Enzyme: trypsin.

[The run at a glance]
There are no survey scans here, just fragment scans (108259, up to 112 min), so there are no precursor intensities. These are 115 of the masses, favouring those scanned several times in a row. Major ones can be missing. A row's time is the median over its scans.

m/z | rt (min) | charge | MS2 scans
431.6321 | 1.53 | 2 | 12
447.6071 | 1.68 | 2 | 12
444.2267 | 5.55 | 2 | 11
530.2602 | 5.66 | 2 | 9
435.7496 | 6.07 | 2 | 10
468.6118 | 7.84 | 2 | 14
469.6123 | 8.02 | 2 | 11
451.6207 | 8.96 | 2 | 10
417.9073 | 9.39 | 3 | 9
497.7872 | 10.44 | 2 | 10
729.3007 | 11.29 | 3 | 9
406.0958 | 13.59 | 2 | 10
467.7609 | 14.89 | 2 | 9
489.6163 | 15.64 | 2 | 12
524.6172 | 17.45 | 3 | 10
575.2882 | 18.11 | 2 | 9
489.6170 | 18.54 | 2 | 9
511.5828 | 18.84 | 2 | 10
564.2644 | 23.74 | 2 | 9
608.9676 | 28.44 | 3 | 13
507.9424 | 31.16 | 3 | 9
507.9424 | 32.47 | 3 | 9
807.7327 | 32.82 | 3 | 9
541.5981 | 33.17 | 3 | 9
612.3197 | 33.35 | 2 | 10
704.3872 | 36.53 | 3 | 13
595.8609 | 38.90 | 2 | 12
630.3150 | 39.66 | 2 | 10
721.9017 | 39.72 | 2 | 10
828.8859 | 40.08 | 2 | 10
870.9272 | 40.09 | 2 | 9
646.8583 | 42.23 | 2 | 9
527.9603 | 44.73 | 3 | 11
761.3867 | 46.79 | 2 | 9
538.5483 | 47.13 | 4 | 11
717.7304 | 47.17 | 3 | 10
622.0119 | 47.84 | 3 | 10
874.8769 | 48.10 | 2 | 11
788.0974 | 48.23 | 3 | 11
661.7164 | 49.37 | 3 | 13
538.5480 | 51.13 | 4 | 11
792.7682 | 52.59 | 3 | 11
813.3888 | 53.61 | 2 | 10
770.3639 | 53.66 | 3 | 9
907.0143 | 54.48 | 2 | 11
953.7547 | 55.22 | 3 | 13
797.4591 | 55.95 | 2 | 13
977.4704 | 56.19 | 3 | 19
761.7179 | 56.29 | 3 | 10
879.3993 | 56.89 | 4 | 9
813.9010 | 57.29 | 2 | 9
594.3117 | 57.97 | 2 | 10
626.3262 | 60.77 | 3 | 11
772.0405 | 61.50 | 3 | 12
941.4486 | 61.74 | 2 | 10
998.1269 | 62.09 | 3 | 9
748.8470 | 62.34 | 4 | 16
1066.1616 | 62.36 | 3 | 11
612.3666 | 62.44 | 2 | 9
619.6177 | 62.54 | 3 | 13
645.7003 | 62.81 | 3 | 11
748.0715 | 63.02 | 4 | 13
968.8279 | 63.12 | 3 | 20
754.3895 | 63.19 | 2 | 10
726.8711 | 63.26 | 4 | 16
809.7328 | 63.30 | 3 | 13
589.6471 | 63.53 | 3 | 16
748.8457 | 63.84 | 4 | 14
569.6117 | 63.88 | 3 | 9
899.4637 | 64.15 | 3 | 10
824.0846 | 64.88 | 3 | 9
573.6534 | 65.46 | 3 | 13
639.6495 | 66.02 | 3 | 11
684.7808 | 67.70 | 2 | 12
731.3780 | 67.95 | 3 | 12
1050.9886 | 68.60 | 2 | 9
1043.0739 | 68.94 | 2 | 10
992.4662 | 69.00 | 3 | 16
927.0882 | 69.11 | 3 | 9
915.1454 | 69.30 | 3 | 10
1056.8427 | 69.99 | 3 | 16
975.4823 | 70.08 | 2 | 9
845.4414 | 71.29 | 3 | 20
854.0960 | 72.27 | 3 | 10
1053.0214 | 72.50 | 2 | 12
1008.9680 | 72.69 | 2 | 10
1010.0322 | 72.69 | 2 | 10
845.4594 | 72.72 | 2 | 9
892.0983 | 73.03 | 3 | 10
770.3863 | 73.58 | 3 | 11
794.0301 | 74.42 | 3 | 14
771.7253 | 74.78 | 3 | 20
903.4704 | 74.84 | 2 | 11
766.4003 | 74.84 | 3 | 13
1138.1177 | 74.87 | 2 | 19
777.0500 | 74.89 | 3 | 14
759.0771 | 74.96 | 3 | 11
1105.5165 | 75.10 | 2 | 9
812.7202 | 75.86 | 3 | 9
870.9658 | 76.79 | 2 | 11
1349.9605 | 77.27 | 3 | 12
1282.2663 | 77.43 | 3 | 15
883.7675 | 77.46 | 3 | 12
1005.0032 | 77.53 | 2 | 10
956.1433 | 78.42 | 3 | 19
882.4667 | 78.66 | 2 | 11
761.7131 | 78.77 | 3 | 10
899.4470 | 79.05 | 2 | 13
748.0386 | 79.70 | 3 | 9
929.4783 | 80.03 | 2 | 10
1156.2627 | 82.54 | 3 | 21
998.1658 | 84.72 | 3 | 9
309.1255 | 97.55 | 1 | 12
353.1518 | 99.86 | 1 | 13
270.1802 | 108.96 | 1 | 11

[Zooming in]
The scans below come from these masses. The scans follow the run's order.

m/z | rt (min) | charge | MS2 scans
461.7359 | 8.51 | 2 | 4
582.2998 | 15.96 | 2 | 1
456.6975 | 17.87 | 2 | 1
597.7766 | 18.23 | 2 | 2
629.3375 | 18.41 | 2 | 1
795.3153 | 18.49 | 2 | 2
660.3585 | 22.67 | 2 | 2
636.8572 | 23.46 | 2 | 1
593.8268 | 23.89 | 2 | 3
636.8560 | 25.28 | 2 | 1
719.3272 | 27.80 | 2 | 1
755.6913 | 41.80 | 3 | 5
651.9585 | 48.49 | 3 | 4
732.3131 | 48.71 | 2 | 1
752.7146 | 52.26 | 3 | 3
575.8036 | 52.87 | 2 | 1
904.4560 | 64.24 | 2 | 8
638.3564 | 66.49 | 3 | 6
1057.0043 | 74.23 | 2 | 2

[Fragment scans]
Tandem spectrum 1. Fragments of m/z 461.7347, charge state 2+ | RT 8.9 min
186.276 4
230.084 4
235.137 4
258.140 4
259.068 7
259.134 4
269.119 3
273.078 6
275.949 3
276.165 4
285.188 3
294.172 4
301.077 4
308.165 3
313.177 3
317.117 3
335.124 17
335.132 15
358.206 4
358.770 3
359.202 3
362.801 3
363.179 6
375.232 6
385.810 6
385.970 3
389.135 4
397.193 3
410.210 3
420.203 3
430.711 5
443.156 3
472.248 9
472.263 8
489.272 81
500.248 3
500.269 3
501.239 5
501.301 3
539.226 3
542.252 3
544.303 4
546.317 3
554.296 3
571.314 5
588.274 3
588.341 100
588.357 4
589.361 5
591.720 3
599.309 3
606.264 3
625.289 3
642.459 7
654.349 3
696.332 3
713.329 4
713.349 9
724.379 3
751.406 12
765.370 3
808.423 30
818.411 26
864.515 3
Top hit: NGYVNVTR
Reliability: 99%
Fragment assignments: 259.134 -> y2-NH3, 276.165 -> y2, 335.132 -> b3, 358.206 -> y3-NH3, 375.232 -> y3, 472.248 -> y4-NH3, 489.272 -> y4, 571.314 -> y5-NH3, 588.341 -> y5, 751.406 -> y6, 808.423 -> y7

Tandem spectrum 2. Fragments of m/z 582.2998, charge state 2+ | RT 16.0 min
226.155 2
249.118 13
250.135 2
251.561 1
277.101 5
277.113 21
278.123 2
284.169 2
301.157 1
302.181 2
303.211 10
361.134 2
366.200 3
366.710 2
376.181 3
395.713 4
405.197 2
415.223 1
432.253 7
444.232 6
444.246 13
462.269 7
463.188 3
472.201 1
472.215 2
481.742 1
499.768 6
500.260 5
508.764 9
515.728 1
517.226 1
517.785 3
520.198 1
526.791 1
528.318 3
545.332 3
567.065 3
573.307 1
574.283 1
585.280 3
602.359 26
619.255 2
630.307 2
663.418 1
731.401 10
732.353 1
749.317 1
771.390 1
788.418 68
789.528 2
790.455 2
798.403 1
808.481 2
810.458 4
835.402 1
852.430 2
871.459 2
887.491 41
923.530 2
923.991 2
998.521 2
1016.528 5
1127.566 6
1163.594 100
Top hit: FEVGEGIQ(deam)KR
Reliability: 99%
Fragment assignments: 249.118 -> a2, 277.113 -> b2, 303.211 -> y2, 366.200 -> y6 2+, 376.181 -> b3, 415.223 -> y3-NH3, 432.253 -> y3, 444.246 -> y8 2+, 499.768 -> y9-H2O 2+, 500.260 -> y9-NH3 2+, 508.764 -> y9 2+, 528.318 -> y4-NH3, 545.332 -> y4, 573.307 -> precursor-H2O 2+, 602.359 -> y5, 619.255 -> b6, 731.401 -> y6, 732.353 -> b7, 771.390 -> y7-NH3, 788.418 -> y7, 887.491 -> y8, 998.521 -> y9-H2O, 1016.528 -> y9, 1163.594 -> precursor

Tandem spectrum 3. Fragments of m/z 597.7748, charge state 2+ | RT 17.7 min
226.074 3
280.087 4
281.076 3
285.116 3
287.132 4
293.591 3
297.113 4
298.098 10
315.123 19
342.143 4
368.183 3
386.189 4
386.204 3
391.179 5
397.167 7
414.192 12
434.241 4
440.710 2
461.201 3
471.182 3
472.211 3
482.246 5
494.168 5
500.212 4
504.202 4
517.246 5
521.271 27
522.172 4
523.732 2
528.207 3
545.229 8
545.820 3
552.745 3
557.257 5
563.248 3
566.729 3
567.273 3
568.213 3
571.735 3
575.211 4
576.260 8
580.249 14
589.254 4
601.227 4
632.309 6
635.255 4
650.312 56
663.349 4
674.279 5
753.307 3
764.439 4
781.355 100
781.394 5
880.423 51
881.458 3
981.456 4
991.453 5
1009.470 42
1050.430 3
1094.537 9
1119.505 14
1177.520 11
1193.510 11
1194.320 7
Top hit: NAVEMEANLFG
Reliability: 65%
Close rivals: NAEVMEANLFG, 35%
The order of two neighbouring residues is in doubt.
Fragment assignments (first sequence): 386.204 -> a4, 397.167 -> b4-NH3, 414.192 -> b4, 517.246 -> a5, 521.271 -> y5, 528.207 -> b5-NH3, 545.229 -> b5, 589.254 -> precursor-NH3 2+, 632.309 -> y6-H2O, 650.312 -> y6, 674.279 -> b6, 781.355 -> y7, 991.453 -> y9-H2O, 1009.470 -> y9, 1119.505 -> b10

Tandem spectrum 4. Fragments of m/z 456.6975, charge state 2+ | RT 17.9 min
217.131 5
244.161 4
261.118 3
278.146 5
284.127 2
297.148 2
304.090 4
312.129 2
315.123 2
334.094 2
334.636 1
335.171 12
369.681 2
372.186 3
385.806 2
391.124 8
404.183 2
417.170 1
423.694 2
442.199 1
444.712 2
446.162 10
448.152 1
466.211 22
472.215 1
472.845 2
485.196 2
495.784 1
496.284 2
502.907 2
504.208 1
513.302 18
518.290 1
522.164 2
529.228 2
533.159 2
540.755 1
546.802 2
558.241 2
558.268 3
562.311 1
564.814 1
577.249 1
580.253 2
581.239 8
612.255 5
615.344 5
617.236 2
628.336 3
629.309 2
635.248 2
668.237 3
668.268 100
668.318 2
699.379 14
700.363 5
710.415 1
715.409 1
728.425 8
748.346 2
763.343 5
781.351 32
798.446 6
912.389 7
Top hit: MISDMGMK
Reliability: 98%
Fragment assignments: 334.636 -> y6 2+, 335.171 -> y3, 391.124 -> internal SDMG, 466.211 -> y4, 581.239 -> y5, 617.236 -> b6-H2O, 635.248 -> b6, 668.268 -> y6, 763.343 -> y7-H2O, 781.351 -> y7, 912.389 -> precursor

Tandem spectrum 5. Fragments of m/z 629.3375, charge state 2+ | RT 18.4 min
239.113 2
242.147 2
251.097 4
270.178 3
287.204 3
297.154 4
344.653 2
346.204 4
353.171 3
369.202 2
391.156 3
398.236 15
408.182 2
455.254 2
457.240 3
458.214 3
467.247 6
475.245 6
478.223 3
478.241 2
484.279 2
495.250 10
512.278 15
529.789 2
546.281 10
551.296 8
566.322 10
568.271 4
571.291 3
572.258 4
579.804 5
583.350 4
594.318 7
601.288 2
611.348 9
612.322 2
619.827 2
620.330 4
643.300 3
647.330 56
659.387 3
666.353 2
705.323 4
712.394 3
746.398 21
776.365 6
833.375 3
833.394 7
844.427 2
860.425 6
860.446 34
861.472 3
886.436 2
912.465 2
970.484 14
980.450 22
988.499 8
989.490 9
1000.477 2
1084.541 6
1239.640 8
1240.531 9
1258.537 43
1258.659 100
Top hit: no reliable match

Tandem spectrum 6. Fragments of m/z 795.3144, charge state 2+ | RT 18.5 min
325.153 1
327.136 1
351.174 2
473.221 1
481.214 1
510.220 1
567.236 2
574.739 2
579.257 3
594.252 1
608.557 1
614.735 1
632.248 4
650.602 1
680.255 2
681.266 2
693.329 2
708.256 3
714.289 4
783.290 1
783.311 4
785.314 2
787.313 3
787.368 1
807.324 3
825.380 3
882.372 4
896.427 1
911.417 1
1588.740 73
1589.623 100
Top hit: YYDEHVTDTMC(cam)R
Reliability: 90%
Fragment assignments: 327.136 -> b2, 510.220 -> y8 2+, 567.236 -> y4, 574.739 -> y9 2+, 632.248 -> y10 2+, 708.256 -> b5, 783.311 -> y6, 807.324 -> b6, 882.372 -> y7, 1589.623 -> precursor

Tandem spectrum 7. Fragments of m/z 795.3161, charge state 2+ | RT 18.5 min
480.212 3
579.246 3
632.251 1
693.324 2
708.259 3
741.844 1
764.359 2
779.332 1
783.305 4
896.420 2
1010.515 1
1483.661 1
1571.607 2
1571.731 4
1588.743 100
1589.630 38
Same precursor as scan 6 and at about the same time. Recurring here: scan 6's b5, y6 and y10 2+.
Top hit: YYDEHVTDTMC(cam)R
Reliability: 90%
Fragment assignments: 632.251 -> y10 2+, 708.259 -> b5, 783.305 -> y6, 1589.630 -> precursor

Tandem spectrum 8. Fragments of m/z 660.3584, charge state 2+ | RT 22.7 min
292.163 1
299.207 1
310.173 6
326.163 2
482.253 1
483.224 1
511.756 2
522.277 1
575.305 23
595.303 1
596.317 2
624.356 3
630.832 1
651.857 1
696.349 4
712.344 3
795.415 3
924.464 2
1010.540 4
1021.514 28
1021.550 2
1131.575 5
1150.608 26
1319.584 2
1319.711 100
Top hit: AVKPEVTLGDYK
Reliability: 99%
Fragment assignments: 292.163 -> y2-H2O, 299.207 -> b3, 310.173 -> y2, 575.305 -> y10 2+, 595.303 -> y5, 696.349 -> y6, 795.415 -> y7, 924.464 -> y8, 1010.540 -> b10, 1021.514 -> y9, 1319.711 -> precursor

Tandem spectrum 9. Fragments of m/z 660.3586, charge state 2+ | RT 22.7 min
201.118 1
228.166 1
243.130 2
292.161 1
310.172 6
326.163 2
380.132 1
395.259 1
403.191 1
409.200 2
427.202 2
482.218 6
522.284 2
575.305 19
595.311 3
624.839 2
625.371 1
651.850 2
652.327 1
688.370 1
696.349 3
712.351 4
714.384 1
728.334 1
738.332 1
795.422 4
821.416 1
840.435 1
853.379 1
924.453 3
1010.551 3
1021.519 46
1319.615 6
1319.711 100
The same precursor as scan 8 and at about the same time. Shared peaks include that scan's b10, y2, y5, y6, y7, y8, y9 and y10 2+.
Top hit: AVKPEVTLGDYK
Reliability: 99%
Fragment assignments: 292.161 -> y2-H2O, 310.172 -> y2, 482.218 -> y4, 575.305 -> y10 2+, 595.311 -> y5, 624.839 -> y11 2+, 651.850 -> precursor-NH3 2+, 696.349 -> y6, 795.422 -> y7, 924.453 -> y8, 1010.551 -> b10, 1021.519 -> y9, 1319.711 -> precursor

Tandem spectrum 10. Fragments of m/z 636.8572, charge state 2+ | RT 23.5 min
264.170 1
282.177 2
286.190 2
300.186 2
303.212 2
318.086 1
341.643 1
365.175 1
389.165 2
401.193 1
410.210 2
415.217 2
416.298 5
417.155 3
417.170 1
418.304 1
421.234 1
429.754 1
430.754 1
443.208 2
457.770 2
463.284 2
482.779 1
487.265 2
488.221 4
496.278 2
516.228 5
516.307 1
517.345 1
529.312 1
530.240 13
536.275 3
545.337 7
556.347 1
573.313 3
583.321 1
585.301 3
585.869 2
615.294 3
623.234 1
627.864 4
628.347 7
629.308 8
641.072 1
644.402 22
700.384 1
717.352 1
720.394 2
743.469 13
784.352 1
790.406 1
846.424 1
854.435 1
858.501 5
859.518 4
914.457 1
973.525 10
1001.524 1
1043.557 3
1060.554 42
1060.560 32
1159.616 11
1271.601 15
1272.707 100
Top hit: LVSDDVVEIRK
Reliability: 50%
Close rivals: LVSDDVVELRK, 50%
Mass alone cannot separate the I and L versions.
Fragment assignments (first sequence): 282.177 -> b3-H2O, 286.190 -> y2-NH3, 300.186 -> b3, 303.212 -> y2, 415.217 -> b4, 416.298 -> y3, 421.234 -> y7-NH3 2+, 429.754 -> y7 2+, 443.208 -> internal DVVE, 487.265 -> y8 2+, 530.240 -> b5, 545.337 -> y4, 627.864 -> precursor-H2O 2+, 628.347 -> precursor-NH3 2+, 629.308 -> b6, 644.402 -> y5, 743.469 -> y6, 858.501 -> y7, 973.525 -> y8, 1060.560 -> y9, 1159.616 -> y10, 1272.707 -> precursor

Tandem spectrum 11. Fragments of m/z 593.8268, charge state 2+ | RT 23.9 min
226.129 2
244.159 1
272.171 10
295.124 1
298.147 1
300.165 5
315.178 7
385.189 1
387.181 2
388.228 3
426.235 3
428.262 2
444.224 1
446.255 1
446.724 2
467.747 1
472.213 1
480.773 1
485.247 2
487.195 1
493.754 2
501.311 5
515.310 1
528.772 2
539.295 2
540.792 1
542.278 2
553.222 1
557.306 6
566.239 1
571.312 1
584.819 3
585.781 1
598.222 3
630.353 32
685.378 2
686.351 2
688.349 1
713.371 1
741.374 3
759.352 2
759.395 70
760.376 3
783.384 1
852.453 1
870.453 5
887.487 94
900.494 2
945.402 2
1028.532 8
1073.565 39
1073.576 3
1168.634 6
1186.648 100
Top hit: LWKEEINVR
Reliability: 99%
Fragment assignments: 272.171 -> a2, 300.165 -> b2, 315.178 -> internal WK, 388.228 -> y3, 428.262 -> b3, 444.224 -> internal WKE, 501.311 -> y4, 528.772 -> y8-NH3 2+, 539.295 -> b4-H2O, 557.306 -> b4, 584.819 -> precursor-H2O 2+, 630.353 -> y5, 686.351 -> b5, 741.374 -> y6-H2O, 759.395 -> y6, 870.453 -> y7-NH3, 887.487 -> y7, 1073.576 -> y8, 1186.648 -> precursor

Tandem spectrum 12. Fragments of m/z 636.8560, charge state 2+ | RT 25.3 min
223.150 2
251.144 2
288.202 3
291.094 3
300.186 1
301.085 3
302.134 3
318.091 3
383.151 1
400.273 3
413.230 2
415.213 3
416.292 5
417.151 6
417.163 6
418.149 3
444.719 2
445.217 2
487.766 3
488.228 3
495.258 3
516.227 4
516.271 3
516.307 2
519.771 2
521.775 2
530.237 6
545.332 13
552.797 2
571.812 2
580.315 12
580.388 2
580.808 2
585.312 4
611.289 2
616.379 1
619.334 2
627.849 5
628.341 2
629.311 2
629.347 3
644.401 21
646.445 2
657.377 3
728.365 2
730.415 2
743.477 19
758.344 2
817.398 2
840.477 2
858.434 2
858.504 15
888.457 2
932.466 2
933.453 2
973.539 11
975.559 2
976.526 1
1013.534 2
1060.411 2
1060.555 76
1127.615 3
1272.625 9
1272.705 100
Top hit: LVSDDVVEIRK
Reliability: 50%
Close rivals: LVSDDVVELRK, 50%
Mass alone cannot separate the I and L versions.
Fragment assignments (first sequence): 300.186 -> b3, 302.134 -> internal VSD, 318.091 -> internal SDD, 415.213 -> b4, 416.292 -> y3, 521.775 -> y9-H2O 2+, 530.237 -> b5, 545.332 -> y4, 571.812 -> y10-NH3 2+, 580.315 -> y10 2+, 611.289 -> b6-H2O, 627.849 -> precursor-H2O 2+, 628.341 -> precursor-NH3 2+, 629.311 -> b6, 644.401 -> y5, 728.365 -> b7, 743.477 -> y6, 840.477 -> y7-H2O, 858.504 -> y7, 973.539 -> y8, 1060.555 -> y9, 1272.705 -> precursor

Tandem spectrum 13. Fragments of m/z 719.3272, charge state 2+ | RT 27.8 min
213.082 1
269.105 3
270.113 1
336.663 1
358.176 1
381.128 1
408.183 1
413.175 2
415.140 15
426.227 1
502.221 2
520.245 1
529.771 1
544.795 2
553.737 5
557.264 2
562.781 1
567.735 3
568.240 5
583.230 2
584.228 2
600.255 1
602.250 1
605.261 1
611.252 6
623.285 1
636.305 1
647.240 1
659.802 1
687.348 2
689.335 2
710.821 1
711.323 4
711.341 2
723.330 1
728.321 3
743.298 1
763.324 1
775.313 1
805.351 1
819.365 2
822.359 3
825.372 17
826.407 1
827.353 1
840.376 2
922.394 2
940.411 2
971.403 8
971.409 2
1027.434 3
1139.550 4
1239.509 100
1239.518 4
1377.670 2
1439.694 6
Top hit: VVPDSDPAKEMYS
Reliability: 90%
Fragment assignments: 611.252 -> y11-H2O 2+, 710.821 -> precursor-NH3 2+, 728.321 -> y6, 825.372 -> y7, 922.394 -> y8-H2O, 940.411 -> y8, 1027.434 -> y9, 1239.518 -> y11

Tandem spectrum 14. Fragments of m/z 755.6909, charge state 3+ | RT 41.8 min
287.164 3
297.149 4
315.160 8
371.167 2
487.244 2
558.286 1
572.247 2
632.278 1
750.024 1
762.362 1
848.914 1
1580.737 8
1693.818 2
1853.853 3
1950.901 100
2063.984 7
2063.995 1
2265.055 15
Top hit: NSIPC(cam)IGFGPGAEAQAHAPNEK
Reliability: 90%
Fragment assignments: 315.160 -> b3, 487.244 -> y4, 558.286 -> y5, 572.247 -> b5, 632.278 -> internal PC(cam)IGFG, 750.024 -> precursor-NH3 3+, 762.362 -> y15 2+, 1580.737 -> y16, 1693.818 -> y17, 1853.853 -> y18, 1950.901 -> y19, 2063.995 -> y20, 2265.055 -> precursor

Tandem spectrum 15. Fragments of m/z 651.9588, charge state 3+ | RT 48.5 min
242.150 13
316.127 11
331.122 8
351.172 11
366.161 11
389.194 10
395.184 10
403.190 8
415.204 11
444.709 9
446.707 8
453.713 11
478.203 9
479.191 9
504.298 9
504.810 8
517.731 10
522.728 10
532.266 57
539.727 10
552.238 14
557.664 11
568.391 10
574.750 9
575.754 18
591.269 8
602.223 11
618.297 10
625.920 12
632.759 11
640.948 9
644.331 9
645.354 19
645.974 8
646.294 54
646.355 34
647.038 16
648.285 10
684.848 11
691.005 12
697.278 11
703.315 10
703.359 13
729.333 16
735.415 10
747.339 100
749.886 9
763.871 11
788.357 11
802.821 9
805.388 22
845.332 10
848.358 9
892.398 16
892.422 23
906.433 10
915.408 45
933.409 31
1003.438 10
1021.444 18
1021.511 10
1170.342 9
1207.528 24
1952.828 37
Top hit: RMTAGETWESC(cam)LDEIR
Reliability: 99%
Fragment assignments: 316.127 -> internal WE, 389.194 -> b3, 403.190 -> y6 2+, 446.707 -> y7 2+, 522.728 -> b9-H2O 2+, 532.266 -> y4, 618.297 -> a6, 645.354 -> y5, 646.294 -> b6, 729.333 -> b7-H2O, 747.339 -> b7, 788.357 -> y6-NH3, 805.388 -> y6, 892.422 -> y7, 915.408 -> b8-H2O, 933.409 -> b8, 1003.438 -> y8-H2O, 1021.444 -> y8, 1207.528 -> y9

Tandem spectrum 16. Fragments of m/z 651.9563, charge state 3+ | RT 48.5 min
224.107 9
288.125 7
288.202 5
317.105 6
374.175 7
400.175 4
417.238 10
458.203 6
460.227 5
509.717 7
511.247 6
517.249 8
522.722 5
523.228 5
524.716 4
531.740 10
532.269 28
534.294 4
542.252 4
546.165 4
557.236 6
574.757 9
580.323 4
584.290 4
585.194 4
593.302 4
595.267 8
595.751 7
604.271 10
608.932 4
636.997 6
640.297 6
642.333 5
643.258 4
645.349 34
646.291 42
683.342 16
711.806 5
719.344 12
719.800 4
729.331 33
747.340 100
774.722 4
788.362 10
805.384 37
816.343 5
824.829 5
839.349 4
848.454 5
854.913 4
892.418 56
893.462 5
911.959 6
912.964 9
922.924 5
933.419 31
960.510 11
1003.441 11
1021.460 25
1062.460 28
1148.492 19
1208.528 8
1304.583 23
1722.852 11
The same precursor as scan 15 and at about the same time. Shared peaks include that scan's b6, b7, b8, y4, y5, y6, y7 and y8.
Top hit: RMTAGETWESC(cam)LDEIR
Reliability: 99%
Fragment assignments: 288.202 -> y2, 374.175 -> b7 2+, 417.238 -> y3, 458.203 -> b8-H2O 2+, 460.227 -> b4, 517.249 -> b5, 522.722 -> b9-H2O 2+, 523.228 -> b9-NH3 2+, 531.740 -> b9 2+, 532.269 -> y4, 595.267 -> y9-H2O 2+, 595.751 -> y9-NH3 2+, 604.271 -> y9 2+, 645.349 -> y5, 646.291 -> b6, 711.806 -> b12 2+, 719.344 -> a7, 729.331 -> b7-H2O, 747.340 -> b7, 788.362 -> y6-NH3, 805.384 -> y6, 824.829 -> b14-H2O 2+, 892.418 -> y7, 933.419 -> b8, 1003.441 -> y8-H2O, 1021.460 -> y8, 1062.460 -> b9

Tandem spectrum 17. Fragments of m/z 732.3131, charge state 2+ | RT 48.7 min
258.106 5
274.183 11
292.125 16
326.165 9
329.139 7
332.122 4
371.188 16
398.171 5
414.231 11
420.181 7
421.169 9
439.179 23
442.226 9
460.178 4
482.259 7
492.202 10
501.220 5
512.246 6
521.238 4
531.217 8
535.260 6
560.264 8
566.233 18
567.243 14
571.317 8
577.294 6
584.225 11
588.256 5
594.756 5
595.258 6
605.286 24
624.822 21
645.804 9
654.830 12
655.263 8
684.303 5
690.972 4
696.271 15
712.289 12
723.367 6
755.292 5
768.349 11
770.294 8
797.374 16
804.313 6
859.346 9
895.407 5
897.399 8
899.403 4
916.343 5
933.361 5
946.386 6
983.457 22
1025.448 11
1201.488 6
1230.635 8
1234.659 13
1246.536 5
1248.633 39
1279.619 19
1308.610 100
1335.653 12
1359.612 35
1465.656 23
Top hit: no confident match

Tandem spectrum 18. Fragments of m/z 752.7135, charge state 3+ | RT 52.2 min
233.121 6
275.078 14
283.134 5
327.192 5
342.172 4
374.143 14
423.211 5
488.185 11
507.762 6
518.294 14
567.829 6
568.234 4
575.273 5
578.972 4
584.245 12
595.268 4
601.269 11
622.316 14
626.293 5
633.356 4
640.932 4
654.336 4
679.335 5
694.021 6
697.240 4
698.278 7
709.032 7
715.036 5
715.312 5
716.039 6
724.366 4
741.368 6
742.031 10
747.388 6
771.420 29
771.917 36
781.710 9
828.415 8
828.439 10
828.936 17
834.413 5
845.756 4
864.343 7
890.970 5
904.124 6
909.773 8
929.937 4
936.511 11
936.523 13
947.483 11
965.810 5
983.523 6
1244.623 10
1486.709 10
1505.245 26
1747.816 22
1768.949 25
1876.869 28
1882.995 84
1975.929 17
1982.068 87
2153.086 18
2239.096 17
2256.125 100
Top hit: not identified

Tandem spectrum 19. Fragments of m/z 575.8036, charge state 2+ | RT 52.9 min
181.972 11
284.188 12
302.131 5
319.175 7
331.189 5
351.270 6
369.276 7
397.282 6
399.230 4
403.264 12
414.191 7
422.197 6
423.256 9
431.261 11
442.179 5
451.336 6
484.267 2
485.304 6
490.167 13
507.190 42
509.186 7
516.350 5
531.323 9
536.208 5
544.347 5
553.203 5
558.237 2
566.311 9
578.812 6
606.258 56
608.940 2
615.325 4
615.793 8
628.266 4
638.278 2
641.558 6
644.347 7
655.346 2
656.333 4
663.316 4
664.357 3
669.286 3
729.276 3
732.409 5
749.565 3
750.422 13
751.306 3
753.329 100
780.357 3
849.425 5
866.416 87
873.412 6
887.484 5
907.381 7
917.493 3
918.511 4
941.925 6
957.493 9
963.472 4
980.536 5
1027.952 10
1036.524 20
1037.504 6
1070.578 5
Top hit: IGIIFVGC(cam)DR as its M+1 isotope
Reliability: 99%
Fragment assignments: 397.282 -> b4, 431.261 -> internal GIIF, 490.167 -> y4-NH3, 507.190 -> y4, 516.350 -> a5, 544.347 -> b5, 566.311 -> precursor-H2O 2+, 606.258 -> y5, 753.329 -> y6, 866.416 -> y7, 957.493 -> b9-H2O, 1036.524 -> y9

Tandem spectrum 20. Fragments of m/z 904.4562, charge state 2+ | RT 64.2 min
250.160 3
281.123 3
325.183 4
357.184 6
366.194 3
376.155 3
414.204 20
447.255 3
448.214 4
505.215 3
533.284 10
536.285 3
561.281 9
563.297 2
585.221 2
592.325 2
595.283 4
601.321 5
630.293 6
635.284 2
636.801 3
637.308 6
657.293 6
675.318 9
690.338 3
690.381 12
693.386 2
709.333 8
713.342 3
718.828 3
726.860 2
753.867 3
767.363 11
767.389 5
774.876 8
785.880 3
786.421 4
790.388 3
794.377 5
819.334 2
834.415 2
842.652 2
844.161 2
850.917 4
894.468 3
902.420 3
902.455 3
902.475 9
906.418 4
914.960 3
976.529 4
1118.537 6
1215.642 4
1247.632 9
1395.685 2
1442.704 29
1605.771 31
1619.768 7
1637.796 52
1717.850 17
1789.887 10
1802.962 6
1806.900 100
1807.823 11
Top hit: AVWGFNGTERPGAVYLA
Reliability: 90%
Fragment assignments: 325.183 -> internal PGAV, 357.184 -> b3, 366.194 -> y3, 414.204 -> b4, 447.255 -> y4-H2O, 505.215 -> internal WGFN, 533.284 -> a5, 561.281 -> b5, 636.801 -> b12 2+, 675.318 -> b6, 690.381 -> y7, 713.342 -> b14-NH3 2+, 794.377 -> b15-H2O 2+, 850.917 -> b16-H2O 2+, 1118.537 -> b10, 1247.632 -> y12, 1442.704 -> b14, 1605.771 -> b15, 1619.768 -> y15-H2O, 1637.796 -> y15

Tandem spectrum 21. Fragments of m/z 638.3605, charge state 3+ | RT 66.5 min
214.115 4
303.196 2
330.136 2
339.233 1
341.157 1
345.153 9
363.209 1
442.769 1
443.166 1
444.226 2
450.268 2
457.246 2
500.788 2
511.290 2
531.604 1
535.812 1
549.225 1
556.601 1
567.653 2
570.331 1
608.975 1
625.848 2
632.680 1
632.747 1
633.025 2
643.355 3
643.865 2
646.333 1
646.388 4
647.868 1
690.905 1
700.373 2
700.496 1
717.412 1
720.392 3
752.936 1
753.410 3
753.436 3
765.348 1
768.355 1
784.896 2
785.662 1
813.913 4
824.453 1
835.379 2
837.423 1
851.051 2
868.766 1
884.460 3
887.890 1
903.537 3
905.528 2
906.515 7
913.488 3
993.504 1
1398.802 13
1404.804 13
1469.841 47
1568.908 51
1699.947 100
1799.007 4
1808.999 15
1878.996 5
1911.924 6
Top hit: NVMVALREPSLGPVFGVK
Reliability: 99%
Fragment assignments: 214.115 -> b2, 303.196 -> y3, 345.153 -> b3, 444.226 -> b4, 450.268 -> y4, 457.246 -> b8 2+, 500.788 -> y10 2+, 632.680 -> precursor-NH3 3+, 643.355 -> y12 2+, 646.388 -> y6, 690.905 -> y13-H2O 2+, 903.537 -> y9, 913.488 -> b8, 993.504 -> b9-NH3, 1398.802 -> y13, 1469.841 -> y14, 1568.908 -> y15, 1699.947 -> y16, 1799.007 -> y17

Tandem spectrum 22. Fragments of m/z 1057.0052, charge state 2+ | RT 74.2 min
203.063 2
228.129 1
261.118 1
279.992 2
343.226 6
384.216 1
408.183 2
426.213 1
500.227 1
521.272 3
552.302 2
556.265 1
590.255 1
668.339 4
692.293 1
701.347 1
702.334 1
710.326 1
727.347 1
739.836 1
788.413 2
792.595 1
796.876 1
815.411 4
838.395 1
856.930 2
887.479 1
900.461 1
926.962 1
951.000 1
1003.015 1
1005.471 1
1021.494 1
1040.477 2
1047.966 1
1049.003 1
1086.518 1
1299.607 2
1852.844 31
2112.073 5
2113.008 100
Top hit: FLPYFFPDTFHEGGDPVK
Reliability: 90%
Fragment assignments: 521.272 -> b4, 668.339 -> b5, 701.347 -> y7, 796.876 -> y14 2+, 815.411 -> b6, 838.395 -> y8, 1086.518 -> y10, 1852.844 -> y16, 2113.008 -> precursor

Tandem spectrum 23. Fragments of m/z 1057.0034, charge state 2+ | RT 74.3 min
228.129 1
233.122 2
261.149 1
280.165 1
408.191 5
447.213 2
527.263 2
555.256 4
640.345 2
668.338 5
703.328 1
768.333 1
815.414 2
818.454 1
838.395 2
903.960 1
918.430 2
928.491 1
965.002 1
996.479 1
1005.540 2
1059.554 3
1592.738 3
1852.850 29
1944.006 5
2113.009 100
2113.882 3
The same precursor as scan 22 and at about the same time. Shared peaks include that scan's b5, b6, y8 and y16.
Top hit: FLPYFFPDTFHEGGDPVK
Reliability: 90%
Fragment assignments: 408.191 -> internal PYF, 555.256 -> internal PYFF, 640.345 -> a5, 668.338 -> b5, 815.414 -> b6, 838.395 -> y8, 918.430 -> y16-NH3 2+, 1592.738 -> y14, 1852.850 -> y16, 2113.009 -> precursor

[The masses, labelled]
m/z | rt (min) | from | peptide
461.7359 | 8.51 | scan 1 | NGYVNVTR
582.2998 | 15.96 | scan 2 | FEVGEGIQ(deam)KR
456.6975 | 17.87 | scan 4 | MISDMGMK
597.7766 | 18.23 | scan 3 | NAVEMEANLFG (uncertain)
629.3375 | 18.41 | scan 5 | unknown
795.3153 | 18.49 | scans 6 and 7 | YYDEHVTDTMC(cam)R
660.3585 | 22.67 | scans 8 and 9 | AVKPEVTLGDYK
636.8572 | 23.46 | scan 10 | LVSDDVVEIRK (I or L uncertain)
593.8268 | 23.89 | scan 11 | LWKEEINVR
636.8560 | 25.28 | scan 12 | LVSDDVVEIRK (I or L uncertain)
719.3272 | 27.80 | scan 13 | VVPDSDPAKEMYS
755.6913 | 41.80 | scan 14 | NSIPC(cam)IGFGPGAEAQAHAPNEK
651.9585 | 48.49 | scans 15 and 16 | RMTAGETWESC(cam)LDEIR
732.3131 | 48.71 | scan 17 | unknown
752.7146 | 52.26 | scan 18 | unknown
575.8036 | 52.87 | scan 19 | IGIIFVGC(cam)DR as its M+1 isotope
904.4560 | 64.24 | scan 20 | AVWGFNGTERPGAVYLA
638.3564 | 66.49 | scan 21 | NVMVALREPSLGPVFGVK
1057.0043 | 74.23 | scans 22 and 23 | FLPYFFPDTFHEGGDPVK